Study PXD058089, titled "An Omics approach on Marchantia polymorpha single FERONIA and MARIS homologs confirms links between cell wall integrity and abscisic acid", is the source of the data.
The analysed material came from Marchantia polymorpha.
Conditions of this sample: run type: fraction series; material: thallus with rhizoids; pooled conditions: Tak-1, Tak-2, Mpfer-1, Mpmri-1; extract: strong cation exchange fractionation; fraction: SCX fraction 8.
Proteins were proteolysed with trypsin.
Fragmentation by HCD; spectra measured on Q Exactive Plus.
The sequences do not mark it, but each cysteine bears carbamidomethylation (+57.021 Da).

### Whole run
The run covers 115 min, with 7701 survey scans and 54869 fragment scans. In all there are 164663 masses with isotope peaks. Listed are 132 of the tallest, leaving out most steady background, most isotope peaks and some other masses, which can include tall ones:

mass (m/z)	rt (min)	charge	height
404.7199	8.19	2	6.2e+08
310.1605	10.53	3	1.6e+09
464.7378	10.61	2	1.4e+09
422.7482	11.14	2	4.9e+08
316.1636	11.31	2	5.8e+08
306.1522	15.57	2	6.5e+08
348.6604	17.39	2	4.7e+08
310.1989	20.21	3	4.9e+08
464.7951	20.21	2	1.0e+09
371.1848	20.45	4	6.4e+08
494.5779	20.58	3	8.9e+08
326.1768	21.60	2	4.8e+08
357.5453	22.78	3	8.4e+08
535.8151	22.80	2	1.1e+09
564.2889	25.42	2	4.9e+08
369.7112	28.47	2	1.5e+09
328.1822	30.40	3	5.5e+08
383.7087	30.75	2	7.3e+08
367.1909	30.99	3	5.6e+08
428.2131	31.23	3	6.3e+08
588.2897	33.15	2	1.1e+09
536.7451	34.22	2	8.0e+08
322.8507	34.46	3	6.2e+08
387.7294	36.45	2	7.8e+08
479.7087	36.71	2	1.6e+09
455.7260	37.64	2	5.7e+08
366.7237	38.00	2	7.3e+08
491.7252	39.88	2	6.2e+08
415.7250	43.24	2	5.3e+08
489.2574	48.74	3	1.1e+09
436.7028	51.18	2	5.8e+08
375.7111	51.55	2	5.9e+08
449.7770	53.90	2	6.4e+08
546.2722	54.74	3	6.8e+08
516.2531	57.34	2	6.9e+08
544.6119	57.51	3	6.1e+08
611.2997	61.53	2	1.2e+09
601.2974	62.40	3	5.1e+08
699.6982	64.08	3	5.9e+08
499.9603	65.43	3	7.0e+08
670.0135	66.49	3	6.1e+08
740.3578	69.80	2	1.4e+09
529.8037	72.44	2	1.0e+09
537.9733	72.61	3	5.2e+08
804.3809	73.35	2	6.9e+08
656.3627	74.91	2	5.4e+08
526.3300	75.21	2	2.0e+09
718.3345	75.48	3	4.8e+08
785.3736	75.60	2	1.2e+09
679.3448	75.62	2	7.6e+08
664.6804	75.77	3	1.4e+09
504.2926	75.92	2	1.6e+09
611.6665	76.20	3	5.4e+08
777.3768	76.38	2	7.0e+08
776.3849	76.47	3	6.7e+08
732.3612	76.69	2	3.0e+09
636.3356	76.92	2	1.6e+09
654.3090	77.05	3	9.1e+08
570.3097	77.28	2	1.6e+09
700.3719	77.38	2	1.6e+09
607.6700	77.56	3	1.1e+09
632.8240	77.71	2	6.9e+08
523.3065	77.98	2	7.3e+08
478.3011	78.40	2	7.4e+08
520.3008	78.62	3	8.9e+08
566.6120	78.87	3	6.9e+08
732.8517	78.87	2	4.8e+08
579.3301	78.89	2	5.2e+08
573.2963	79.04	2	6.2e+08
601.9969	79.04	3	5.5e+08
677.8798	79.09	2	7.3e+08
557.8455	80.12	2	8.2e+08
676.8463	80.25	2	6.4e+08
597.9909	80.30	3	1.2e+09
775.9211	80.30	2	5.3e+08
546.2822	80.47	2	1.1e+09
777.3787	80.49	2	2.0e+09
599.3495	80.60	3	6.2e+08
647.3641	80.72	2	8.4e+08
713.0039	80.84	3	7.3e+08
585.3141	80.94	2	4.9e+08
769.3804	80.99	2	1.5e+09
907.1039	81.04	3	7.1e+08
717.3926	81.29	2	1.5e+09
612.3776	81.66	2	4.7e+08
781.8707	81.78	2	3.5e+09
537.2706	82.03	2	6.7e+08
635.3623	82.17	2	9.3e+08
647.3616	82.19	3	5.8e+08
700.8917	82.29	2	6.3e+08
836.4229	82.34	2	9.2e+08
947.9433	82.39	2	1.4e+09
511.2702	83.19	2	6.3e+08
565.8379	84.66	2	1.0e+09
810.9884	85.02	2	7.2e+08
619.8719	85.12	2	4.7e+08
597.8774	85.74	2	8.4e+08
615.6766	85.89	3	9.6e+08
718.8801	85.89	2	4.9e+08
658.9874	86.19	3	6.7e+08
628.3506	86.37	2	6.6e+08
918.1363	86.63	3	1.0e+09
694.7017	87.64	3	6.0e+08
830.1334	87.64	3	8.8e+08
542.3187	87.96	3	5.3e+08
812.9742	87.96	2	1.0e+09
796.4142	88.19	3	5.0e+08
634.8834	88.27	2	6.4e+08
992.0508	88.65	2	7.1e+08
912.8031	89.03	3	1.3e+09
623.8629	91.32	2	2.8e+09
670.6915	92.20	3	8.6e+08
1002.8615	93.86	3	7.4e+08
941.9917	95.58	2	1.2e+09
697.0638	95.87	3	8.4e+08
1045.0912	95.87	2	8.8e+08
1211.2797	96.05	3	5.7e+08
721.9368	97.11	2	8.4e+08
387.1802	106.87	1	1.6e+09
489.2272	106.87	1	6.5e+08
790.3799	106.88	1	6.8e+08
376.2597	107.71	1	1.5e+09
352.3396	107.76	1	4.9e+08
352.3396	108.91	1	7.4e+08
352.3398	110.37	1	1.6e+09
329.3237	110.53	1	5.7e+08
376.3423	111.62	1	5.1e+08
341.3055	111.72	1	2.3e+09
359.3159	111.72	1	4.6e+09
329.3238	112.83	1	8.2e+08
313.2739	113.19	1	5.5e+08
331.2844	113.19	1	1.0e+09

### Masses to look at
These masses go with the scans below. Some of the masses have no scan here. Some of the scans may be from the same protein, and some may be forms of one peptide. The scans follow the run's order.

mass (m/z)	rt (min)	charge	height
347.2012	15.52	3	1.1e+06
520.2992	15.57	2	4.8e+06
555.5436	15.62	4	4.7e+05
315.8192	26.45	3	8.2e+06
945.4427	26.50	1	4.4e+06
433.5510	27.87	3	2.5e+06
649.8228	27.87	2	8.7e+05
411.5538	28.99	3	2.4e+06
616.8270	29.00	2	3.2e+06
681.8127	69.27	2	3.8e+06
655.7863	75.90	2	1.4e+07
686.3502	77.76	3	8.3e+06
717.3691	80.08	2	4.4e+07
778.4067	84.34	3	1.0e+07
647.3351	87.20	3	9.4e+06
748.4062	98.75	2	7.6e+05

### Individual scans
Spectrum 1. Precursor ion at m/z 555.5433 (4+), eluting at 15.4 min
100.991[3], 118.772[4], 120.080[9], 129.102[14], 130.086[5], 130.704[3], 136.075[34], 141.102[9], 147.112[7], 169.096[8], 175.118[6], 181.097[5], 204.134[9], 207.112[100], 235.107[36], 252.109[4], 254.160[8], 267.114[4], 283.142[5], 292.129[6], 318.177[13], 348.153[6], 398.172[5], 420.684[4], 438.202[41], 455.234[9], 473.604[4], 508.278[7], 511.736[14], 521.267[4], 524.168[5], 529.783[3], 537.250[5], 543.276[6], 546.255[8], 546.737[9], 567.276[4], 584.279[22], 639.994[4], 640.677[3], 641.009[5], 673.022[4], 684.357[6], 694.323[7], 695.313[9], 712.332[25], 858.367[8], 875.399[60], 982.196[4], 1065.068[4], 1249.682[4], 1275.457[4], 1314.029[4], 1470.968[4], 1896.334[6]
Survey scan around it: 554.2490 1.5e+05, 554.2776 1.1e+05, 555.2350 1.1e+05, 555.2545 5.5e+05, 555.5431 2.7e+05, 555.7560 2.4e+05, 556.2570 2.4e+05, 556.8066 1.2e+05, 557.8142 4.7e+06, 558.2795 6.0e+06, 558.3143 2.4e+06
Rank 1: no reliable match
Seems to contain ions of: SFYQEHNGK/2 at m/z 555.25, with y_1 = 147.112, y_2 = 204.134, b_2 = 235.107, y_3 = 318.177, b_3 = 398.172, y_4 = 455.234, y_5 = 584.279, y_7 = 875.399

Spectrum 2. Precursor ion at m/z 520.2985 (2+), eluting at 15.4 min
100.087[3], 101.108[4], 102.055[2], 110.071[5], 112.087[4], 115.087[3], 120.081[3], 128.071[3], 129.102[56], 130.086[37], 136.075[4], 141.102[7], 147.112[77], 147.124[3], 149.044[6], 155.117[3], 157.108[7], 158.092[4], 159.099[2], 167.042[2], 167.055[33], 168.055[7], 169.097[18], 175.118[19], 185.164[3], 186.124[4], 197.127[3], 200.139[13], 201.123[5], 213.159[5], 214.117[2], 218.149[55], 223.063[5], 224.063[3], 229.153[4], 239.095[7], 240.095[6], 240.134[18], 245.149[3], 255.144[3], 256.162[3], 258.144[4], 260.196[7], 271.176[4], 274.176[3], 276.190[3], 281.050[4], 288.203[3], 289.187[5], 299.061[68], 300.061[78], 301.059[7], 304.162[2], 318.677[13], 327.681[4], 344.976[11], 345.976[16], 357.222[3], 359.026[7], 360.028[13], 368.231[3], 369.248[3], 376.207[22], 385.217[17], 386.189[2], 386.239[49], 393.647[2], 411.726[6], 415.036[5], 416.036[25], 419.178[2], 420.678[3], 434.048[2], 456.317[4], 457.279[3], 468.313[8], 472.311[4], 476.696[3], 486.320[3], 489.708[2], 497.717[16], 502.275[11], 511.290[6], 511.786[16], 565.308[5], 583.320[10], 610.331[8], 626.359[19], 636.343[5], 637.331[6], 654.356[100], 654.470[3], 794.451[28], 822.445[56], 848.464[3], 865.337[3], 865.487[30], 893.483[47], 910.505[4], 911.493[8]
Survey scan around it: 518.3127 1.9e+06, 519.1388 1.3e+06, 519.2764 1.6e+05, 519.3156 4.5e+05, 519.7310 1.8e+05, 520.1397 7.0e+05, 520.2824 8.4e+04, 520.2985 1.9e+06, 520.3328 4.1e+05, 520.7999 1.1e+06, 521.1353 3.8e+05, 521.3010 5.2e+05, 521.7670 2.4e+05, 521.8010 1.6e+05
Rank 1: RVEPTAPAAK, very high
Fragment annotation: y_1 = 147.112, y_2 = 218.149, y_3 = 289.187, y_4 = 386.239, y_5 = 457.279, b_3 = 385.217, b_5 = 583.320, b_6 = 654.356, b_6²⁺ = 327.681, b_7²⁺ = 376.207, b_8 = 822.445, b_8²⁺ = 411.726, b_9 = 893.483, y_1-H2O = 129.102, y_1-NH3 = 130.086, y_2-H2O = 200.139, y_2-NH3 = 201.123, y_3-H2O = 271.176, y_4-H2O = 368.231, b_5-H2O = 565.308, b_6-H2O = 636.343, b_6-NH3 = 637.331, b_6-H2O²⁺ = 318.677, a_3 = 357.222, a_6 = 626.359, a_8 = 794.451, a_9 = 865.487, precursor-H2O²⁺ = 511.290, precursor-NH3²⁺ = 511.786, internal AP-CO = 141.102, internal AP = 169.097, internal APA = 240.134, imm. K = 101.108, imm. E = 102.055, imm. R-NH3 = 112.087

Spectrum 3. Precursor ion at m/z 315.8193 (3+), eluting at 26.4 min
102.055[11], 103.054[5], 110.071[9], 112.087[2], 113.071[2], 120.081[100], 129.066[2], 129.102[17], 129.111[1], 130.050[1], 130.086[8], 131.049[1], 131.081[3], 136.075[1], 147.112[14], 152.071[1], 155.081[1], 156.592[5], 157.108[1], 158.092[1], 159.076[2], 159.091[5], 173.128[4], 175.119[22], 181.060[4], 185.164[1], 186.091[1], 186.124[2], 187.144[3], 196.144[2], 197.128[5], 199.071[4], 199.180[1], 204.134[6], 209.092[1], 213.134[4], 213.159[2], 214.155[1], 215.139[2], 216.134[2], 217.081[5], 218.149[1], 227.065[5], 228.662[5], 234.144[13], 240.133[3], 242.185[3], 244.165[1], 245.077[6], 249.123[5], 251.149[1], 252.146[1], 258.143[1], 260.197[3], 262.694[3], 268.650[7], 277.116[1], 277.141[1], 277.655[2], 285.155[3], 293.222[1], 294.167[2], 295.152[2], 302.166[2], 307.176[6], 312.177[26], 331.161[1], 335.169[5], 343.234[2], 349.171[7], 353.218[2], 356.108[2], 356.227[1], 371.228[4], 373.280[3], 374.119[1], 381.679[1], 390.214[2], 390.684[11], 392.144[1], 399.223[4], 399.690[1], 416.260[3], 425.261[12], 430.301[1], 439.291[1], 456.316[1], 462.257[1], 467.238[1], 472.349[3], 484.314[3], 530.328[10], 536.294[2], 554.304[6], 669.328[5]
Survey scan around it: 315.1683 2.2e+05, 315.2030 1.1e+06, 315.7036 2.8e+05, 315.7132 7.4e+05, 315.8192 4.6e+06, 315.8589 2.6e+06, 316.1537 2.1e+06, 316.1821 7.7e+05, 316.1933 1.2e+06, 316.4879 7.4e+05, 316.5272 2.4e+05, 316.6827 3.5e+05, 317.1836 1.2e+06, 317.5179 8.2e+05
Rank 1: FEDEIHR, very high
Fragment annotation: y_1 = 175.119, y_2 = 312.177, y_2²⁺ = 156.592, y_3 = 425.261, y_3²⁺ = 213.134, y_4 = 554.304, y_4²⁺ = 277.655, y_5 = 669.328, y_5²⁺ = 335.169, y_6²⁺ = 399.690, b_2 = 277.116, b_3 = 392.144, y_1-H2O = 157.108, y_1-NH3 = 158.092, y_2-H2O = 294.167, y_2-NH3 = 295.152, y_4-H2O = 536.294, y_4-H2O²⁺ = 268.650, y_6-H2O²⁺ = 390.684, a_2 = 249.123, internal ED-CO = 217.081, internal ED-H2O = 227.065, internal ED = 245.077, internal IH = 251.149, internal EDE-H2O = 356.108, internal EDE = 374.119, imm. E = 102.055, imm. H = 110.071, imm. R-NH3 = 112.087, imm. F = 120.081, imm. R = 129.111

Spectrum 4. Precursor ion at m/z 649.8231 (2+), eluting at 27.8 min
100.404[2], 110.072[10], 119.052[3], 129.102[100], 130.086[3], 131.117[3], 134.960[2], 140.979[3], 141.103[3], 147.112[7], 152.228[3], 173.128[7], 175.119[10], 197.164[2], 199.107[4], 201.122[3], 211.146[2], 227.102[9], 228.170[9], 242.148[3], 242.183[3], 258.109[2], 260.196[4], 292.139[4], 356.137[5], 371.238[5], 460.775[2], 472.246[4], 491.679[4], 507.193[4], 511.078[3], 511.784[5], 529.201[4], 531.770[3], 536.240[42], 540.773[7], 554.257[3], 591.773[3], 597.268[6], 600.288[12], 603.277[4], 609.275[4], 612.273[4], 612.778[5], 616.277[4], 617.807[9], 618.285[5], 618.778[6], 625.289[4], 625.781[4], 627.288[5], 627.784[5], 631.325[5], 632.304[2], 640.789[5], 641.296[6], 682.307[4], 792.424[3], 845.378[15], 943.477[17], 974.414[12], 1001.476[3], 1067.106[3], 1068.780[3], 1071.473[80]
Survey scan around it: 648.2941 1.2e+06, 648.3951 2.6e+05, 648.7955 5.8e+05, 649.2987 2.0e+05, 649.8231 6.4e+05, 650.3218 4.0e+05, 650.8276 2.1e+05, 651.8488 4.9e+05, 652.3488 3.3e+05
Rank 1: VKPEYQEYSR, very high
Fragment annotation: y_1 = 175.119, y_4 = 554.257, y_6 = 845.378, y_7 = 974.414, y_8 = 1071.473, y_8²⁺ = 536.240, y_9²⁺ = 600.288, b_2 = 228.170, y_9-NH3²⁺ = 591.773, b_2-NH3 = 211.146

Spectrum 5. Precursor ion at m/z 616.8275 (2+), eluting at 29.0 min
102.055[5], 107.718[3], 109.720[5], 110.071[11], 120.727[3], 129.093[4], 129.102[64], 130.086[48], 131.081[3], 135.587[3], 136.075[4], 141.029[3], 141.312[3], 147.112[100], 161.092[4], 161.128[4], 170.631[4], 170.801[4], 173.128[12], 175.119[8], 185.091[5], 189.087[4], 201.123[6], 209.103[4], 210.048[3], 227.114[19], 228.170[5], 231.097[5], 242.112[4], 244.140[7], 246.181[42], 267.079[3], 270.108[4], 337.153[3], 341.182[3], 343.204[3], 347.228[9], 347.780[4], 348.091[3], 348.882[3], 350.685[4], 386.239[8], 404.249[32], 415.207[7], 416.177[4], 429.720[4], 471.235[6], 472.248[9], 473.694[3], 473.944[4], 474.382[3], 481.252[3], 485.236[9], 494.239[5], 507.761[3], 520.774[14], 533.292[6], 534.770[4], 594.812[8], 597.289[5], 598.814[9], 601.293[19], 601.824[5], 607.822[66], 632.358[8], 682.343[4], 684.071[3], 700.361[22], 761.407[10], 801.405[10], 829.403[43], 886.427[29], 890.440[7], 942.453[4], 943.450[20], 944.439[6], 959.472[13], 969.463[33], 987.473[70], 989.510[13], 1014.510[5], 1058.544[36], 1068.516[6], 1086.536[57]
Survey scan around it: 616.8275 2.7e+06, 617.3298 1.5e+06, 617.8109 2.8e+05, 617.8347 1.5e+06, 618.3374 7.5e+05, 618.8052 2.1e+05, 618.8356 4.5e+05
Rank 1: SRVEEVEGTVK, very high
Fragment annotation: y_1 = 147.112, y_2 = 246.181, y_3 = 347.228, y_4 = 404.249, y_5 = 533.292, y_6 = 632.358, y_7 = 761.407, y_8 = 890.440, y_9 = 989.510, b_2 = 244.140, b_3 = 343.204, b_4 = 472.248, b_5 = 601.293, b_6 = 700.361, b_6²⁺ = 350.685, b_7 = 829.403, b_7²⁺ = 415.207, b_8 = 886.427, b_9 = 987.473, b_9²⁺ = 494.239, b_10 = 1086.536, y_1-H2O = 129.102, y_1-NH3 = 130.086, y_2-H2O = 228.170, y_4-H2O = 386.239, b_2-NH3 = 227.114, b_9-H2O = 969.463, b_9-H2O²⁺ = 485.236, b_10-H2O²⁺ = 534.770, a_7 = 801.405, a_9 = 959.472, a_10 = 1058.544, precursor-H2O²⁺ = 607.822, internal TV-CO = 173.128, internal TV = 201.123, imm. E = 102.055

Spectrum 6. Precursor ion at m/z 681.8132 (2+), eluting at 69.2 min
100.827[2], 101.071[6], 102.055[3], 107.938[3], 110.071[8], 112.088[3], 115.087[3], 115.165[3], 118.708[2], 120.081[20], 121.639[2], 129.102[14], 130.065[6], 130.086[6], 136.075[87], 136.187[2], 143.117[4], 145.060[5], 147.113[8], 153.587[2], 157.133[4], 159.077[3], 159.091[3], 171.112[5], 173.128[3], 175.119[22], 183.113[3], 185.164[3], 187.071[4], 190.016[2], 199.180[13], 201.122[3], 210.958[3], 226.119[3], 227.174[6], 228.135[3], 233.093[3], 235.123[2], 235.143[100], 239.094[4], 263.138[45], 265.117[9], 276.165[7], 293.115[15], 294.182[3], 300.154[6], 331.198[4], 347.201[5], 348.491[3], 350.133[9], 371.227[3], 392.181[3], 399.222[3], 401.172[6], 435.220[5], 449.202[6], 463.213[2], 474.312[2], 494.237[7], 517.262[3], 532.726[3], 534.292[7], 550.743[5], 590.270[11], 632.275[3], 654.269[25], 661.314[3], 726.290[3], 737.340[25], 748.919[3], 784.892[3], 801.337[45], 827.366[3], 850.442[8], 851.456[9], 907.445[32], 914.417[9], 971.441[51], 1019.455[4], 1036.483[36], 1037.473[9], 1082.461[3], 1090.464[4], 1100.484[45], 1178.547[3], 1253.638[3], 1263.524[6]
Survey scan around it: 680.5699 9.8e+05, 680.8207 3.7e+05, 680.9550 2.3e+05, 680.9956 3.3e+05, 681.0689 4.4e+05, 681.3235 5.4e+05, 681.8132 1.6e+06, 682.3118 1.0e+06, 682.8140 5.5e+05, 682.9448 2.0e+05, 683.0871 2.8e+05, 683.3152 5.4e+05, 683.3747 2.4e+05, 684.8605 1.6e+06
Rank 1: VYEGLFCM(ox)ATR, very high
Fragment annotation: y_1 = 175.119, y_2 = 276.165, y_3 = 347.201, y_4 = 494.237, y_5 = 654.269, y_6 = 801.337, y_6²⁺ = 401.172, y_7 = 914.417, y_8 = 971.441, y_9 = 1100.484, y_9²⁺ = 550.743, y_10²⁺ = 632.275, b_2 = 263.138, b_3 = 392.181, b_4 = 449.202, y_5-CH4SO = 590.270, y_6-CH4SO = 737.340, y_8-CH4SO = 907.445, y_9-CH4SO = 1036.483, a_2 = 235.143, internal GL-CO = 143.117, internal EG-CO = 159.077, internal GL = 171.112, internal EG = 187.071, internal EGL = 300.154, internal YEG = 350.133, imm. E = 102.055, imm. R-NH3 = 112.088, imm. F = 120.081, imm. Y = 136.075

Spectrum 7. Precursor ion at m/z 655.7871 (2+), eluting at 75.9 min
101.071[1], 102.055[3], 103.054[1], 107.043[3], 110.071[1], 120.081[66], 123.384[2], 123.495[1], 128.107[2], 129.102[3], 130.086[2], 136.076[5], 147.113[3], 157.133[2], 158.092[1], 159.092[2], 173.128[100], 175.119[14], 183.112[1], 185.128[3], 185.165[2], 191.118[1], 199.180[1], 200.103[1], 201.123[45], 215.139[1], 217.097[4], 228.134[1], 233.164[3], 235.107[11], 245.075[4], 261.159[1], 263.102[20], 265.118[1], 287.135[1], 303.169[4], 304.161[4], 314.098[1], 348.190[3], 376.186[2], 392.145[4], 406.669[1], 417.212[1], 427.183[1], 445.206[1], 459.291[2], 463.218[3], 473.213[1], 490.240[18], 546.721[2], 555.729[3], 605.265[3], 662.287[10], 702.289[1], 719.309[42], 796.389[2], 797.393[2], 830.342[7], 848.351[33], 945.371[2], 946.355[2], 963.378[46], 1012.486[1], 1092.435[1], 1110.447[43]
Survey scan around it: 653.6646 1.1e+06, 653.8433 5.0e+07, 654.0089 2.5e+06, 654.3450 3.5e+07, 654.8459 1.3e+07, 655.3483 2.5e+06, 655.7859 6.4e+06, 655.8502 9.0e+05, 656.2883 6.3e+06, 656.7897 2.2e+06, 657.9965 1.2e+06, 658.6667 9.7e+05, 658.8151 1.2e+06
Rank 1: SLFDEGGDWER, very high
Fragment annotation: y_1 = 175.119, y_2 = 304.161, y_3 = 490.240, y_4 = 605.265, y_5 = 662.287, y_6 = 719.309, y_7 = 848.351, y_8 = 963.378, y_9 = 1110.447, y_9²⁺ = 555.729, b_2 = 201.123, b_3 = 348.190, b_4 = 463.218, y_1-NH3 = 158.092, y_2-NH3 = 287.135, y_3-NH3 = 473.213, y_6-NH3 = 702.289, y_7-H2O = 830.342, y_8-H2O = 945.371, y_8-NH3 = 946.355, y_9-H2O = 1092.435, y_9-H2O²⁺ = 546.721, b_2-H2O = 183.112, b_4-H2O = 445.206, a_2 = 173.128, internal LF-CO = 233.164, internal FD-CO = 235.107, internal DE = 245.075, internal LF = 261.159, internal FD = 263.102, internal LFD = 376.186, internal FDE = 392.145, imm. E = 102.055, imm. F = 120.081, imm. W = 159.092

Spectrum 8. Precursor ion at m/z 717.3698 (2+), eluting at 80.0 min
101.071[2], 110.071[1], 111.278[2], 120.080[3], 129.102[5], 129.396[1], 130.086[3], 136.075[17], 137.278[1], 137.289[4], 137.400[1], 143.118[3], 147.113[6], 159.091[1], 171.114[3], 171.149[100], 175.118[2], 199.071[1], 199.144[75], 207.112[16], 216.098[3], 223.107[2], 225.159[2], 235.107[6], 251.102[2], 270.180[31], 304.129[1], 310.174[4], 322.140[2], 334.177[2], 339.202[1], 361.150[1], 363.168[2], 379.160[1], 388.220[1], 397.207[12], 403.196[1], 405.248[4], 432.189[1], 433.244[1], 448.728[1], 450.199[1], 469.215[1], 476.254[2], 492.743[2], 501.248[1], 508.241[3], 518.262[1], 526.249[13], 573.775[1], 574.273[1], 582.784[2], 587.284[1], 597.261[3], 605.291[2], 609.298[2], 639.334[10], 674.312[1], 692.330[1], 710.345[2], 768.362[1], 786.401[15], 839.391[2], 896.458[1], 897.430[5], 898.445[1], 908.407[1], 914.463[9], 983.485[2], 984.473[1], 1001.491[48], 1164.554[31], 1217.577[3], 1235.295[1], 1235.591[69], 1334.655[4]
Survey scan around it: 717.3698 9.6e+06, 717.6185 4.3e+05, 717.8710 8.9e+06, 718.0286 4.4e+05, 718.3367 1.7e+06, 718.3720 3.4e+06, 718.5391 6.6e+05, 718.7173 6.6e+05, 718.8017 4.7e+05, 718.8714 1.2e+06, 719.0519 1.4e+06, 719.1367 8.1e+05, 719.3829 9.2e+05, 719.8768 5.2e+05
Rank 1: VVAYSQFLESYK, very high
Fragment annotation: y_1 = 147.113, y_2 = 310.174, y_3 = 397.207, y_4 = 526.249, y_5 = 639.334, y_6 = 786.401, y_7 = 914.463, y_8 = 1001.491, y_8²⁺ = 501.248, y_9 = 1164.554, y_9²⁺ = 582.784, y_10 = 1235.591, y_11 = 1334.655, b_2 = 199.144, b_3 = 270.180, b_4 = 433.244, y_1-H2O = 129.102, y_1-NH3 = 130.086, y_4-H2O = 508.241, y_7-H2O = 896.458, y_7-NH3 = 897.430, y_7-H2O²⁺ = 448.728, y_8-H2O = 983.485, y_8-NH3 = 984.473, y_9-H2O²⁺ = 573.775, y_9-NH3²⁺ = 574.273, y_10-H2O = 1217.577, y_10-H2O²⁺ = 609.298, a_2 = 171.149, a_4 = 405.248, internal VA-CO = 143.118, internal VA = 171.114, internal AY-CO = 207.112, internal SQ = 216.098, internal YS-CO = 223.107, internal AY = 235.107, internal YS = 251.102, internal AYS-H2O = 304.129, internal AYS = 322.140, internal VAY = 334.177, internal YSQ-H2O = 361.150, internal SQF = 363.168, internal YSQ = 379.160, internal AYSQ = 450.199, internal QFLE = 518.262, imm. Q = 101.071, imm. F = 120.080, imm. Y = 136.075

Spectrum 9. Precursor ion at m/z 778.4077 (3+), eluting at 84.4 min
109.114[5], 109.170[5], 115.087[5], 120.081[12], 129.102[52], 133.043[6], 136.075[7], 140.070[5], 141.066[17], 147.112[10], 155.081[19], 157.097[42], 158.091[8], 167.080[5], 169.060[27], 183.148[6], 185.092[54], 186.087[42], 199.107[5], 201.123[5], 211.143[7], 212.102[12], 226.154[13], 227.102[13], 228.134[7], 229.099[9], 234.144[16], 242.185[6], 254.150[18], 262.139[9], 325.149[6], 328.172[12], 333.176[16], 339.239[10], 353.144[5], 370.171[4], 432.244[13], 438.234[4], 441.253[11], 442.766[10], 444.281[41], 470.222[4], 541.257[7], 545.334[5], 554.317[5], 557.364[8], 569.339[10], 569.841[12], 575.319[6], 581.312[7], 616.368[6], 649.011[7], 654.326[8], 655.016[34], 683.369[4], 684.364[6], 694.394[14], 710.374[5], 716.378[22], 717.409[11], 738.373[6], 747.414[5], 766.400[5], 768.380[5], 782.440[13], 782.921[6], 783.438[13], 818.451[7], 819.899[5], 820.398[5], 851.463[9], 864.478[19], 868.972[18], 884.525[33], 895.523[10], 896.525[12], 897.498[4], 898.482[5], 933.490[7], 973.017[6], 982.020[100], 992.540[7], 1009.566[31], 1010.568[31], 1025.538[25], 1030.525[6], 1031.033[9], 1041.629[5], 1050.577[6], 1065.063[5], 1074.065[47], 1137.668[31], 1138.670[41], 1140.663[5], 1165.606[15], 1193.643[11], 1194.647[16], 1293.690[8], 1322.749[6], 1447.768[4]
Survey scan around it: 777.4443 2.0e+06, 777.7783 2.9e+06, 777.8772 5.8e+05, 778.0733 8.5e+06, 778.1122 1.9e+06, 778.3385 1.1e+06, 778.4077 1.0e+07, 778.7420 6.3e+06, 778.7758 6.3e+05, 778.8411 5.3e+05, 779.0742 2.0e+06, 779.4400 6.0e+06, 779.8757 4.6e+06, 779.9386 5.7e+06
Rank 1: ANPSPETAASLKDSVFTAIVADK with an M+1 precursor, very high
Fragment annotation: y_1 = 147.112, y_2 = 262.139, y_3 = 333.176, y_4 = 432.244, y_5 = 545.334, y_6 = 616.368, y_7 = 717.409, y_8 = 864.478, y_10 = 1050.577, y_11 = 1165.606, y_12 = 1293.690, y_14²⁺ = 747.414, y_15²⁺ = 782.921, y_16²⁺ = 818.451, y_17²⁺ = 868.972, y_18²⁺ = 933.490, y_19²⁺ = 982.020, y_20²⁺ = 1025.538, y_21²⁺ = 1074.065, y_21³⁺ = 716.378, b_2 = 186.087, b_4 = 370.171, y_1-H2O = 129.102, y_19-H2O²⁺ = 973.017, y_21-H2O²⁺ = 1065.063, b_2-NH3 = 169.060, b_4-NH3 = 353.144, a_2 = 158.091, internal PETAA = 470.222, imm. F = 120.081

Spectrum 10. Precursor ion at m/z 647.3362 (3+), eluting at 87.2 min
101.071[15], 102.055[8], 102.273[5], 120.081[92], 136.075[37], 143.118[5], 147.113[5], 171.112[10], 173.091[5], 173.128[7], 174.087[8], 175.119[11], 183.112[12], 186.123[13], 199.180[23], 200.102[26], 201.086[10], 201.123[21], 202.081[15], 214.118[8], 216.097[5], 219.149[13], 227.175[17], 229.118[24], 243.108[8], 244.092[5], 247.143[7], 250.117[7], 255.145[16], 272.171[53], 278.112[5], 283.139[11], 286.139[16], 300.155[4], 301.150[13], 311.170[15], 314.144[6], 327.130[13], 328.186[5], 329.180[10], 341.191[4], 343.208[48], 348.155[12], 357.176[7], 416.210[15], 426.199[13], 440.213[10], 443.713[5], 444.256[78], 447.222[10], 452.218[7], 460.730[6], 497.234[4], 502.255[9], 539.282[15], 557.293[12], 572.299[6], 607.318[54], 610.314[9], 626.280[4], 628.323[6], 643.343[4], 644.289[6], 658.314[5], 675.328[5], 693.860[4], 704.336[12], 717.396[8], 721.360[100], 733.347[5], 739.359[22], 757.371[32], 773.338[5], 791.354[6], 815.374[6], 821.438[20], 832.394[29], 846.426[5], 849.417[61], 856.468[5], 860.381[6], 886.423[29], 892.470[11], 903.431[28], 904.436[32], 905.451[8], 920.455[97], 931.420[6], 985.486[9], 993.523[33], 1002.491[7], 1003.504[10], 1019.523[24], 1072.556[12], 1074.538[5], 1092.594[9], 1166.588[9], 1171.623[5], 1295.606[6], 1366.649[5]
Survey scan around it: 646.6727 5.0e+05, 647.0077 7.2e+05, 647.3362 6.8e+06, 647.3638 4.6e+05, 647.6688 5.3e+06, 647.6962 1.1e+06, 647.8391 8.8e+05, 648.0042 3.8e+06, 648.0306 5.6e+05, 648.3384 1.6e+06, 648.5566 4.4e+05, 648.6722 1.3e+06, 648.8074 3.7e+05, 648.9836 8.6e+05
Rank 1: no peptide assigned

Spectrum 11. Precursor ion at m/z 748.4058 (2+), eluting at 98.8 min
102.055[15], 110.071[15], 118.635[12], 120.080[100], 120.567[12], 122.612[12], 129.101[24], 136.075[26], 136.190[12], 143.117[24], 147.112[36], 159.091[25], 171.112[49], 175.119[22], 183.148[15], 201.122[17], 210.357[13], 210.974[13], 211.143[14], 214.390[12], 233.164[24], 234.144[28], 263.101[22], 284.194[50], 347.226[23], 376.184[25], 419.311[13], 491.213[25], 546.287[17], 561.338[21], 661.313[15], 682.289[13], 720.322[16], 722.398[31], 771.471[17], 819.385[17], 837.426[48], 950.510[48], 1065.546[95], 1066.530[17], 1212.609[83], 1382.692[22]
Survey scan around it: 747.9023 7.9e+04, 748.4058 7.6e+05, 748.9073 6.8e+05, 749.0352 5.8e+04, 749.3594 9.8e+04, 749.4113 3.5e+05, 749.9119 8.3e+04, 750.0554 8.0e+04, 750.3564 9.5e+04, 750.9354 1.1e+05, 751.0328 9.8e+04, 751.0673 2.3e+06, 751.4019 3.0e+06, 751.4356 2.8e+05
Rank 1: LGLFDLDFDLISK, very high
Fragment annotation: y_1 = 147.112, y_2 = 234.144, y_3 = 347.226, y_6 = 722.398, y_7 = 837.426, y_8 = 950.510, y_9 = 1065.546, y_10 = 1212.609, y_12 = 1382.692, b_2 = 171.112, b_3 = 284.194, b_5 = 546.287, y_1-H2O = 129.101, a_2 = 143.117, internal IS = 201.122, internal FD = 263.101, internal LFD = 376.184, internal FDLD = 491.213, imm. F = 120.080

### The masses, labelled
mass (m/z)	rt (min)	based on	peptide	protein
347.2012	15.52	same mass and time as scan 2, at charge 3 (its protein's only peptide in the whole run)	RVEPTAPAAK	Protease Do-like PDZ domain-containing protein (A0A176VFF4) (rests on one peptide)
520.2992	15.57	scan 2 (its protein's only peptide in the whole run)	RVEPTAPAAK	Protease Do-like PDZ domain-containing protein (A0A176VFF4) (rests on one peptide)
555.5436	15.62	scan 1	unknown	-
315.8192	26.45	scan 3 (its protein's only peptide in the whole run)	FEDEIHR	NCS6 (rests on one peptide)
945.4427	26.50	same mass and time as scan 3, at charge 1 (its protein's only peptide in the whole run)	FEDEIHR	NCS6 (rests on one peptide)
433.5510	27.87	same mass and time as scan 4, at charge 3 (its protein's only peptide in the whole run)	VKPEYQEYSR	Plastid division regulator MinE (A0A176WJI5) (rests on one peptide)
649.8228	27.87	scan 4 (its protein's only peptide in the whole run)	VKPEYQEYSR	Plastid division regulator MinE (A0A176WJI5) (rests on one peptide)
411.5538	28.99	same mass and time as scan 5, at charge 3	SRVEEVEGTVK	Uncharacterized protein (A0A176W679)
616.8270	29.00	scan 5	SRVEEVEGTVK	Uncharacterized protein (A0A176W679)
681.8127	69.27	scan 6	VYEGLFCM(ox)ATR	26S proteasome regulatory subunit RPN7 (A0A176WFP0)
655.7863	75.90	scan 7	SLFDEGGDWER	26S proteasome regulatory subunit RPN7 (A0A176WFP0)
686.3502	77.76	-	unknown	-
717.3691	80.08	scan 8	VVAYSQFLESYK	26S proteasome regulatory subunit RPN7 (A0A176WFP0)
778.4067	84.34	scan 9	ANPSPETAASLKDSVFTAIVADK with an M+1 precursor	26S proteasome regulatory subunit RPN7 (A0A176WFP0)
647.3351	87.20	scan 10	unknown	-
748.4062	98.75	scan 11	LGLFDLDFDLISK	26S proteasome regulatory subunit RPN7 (A0A176WFP0)

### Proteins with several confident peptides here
- Scans 6, 7, 8, 9 and 11: 5 peptides of 26S proteasome regulatory subunit RPN7 (AXG93_2018s1130, A0A176WFP0). These scans cover residues 27-49, 149-161, 168-178, 184-194 and 303-314 of its 391 residues.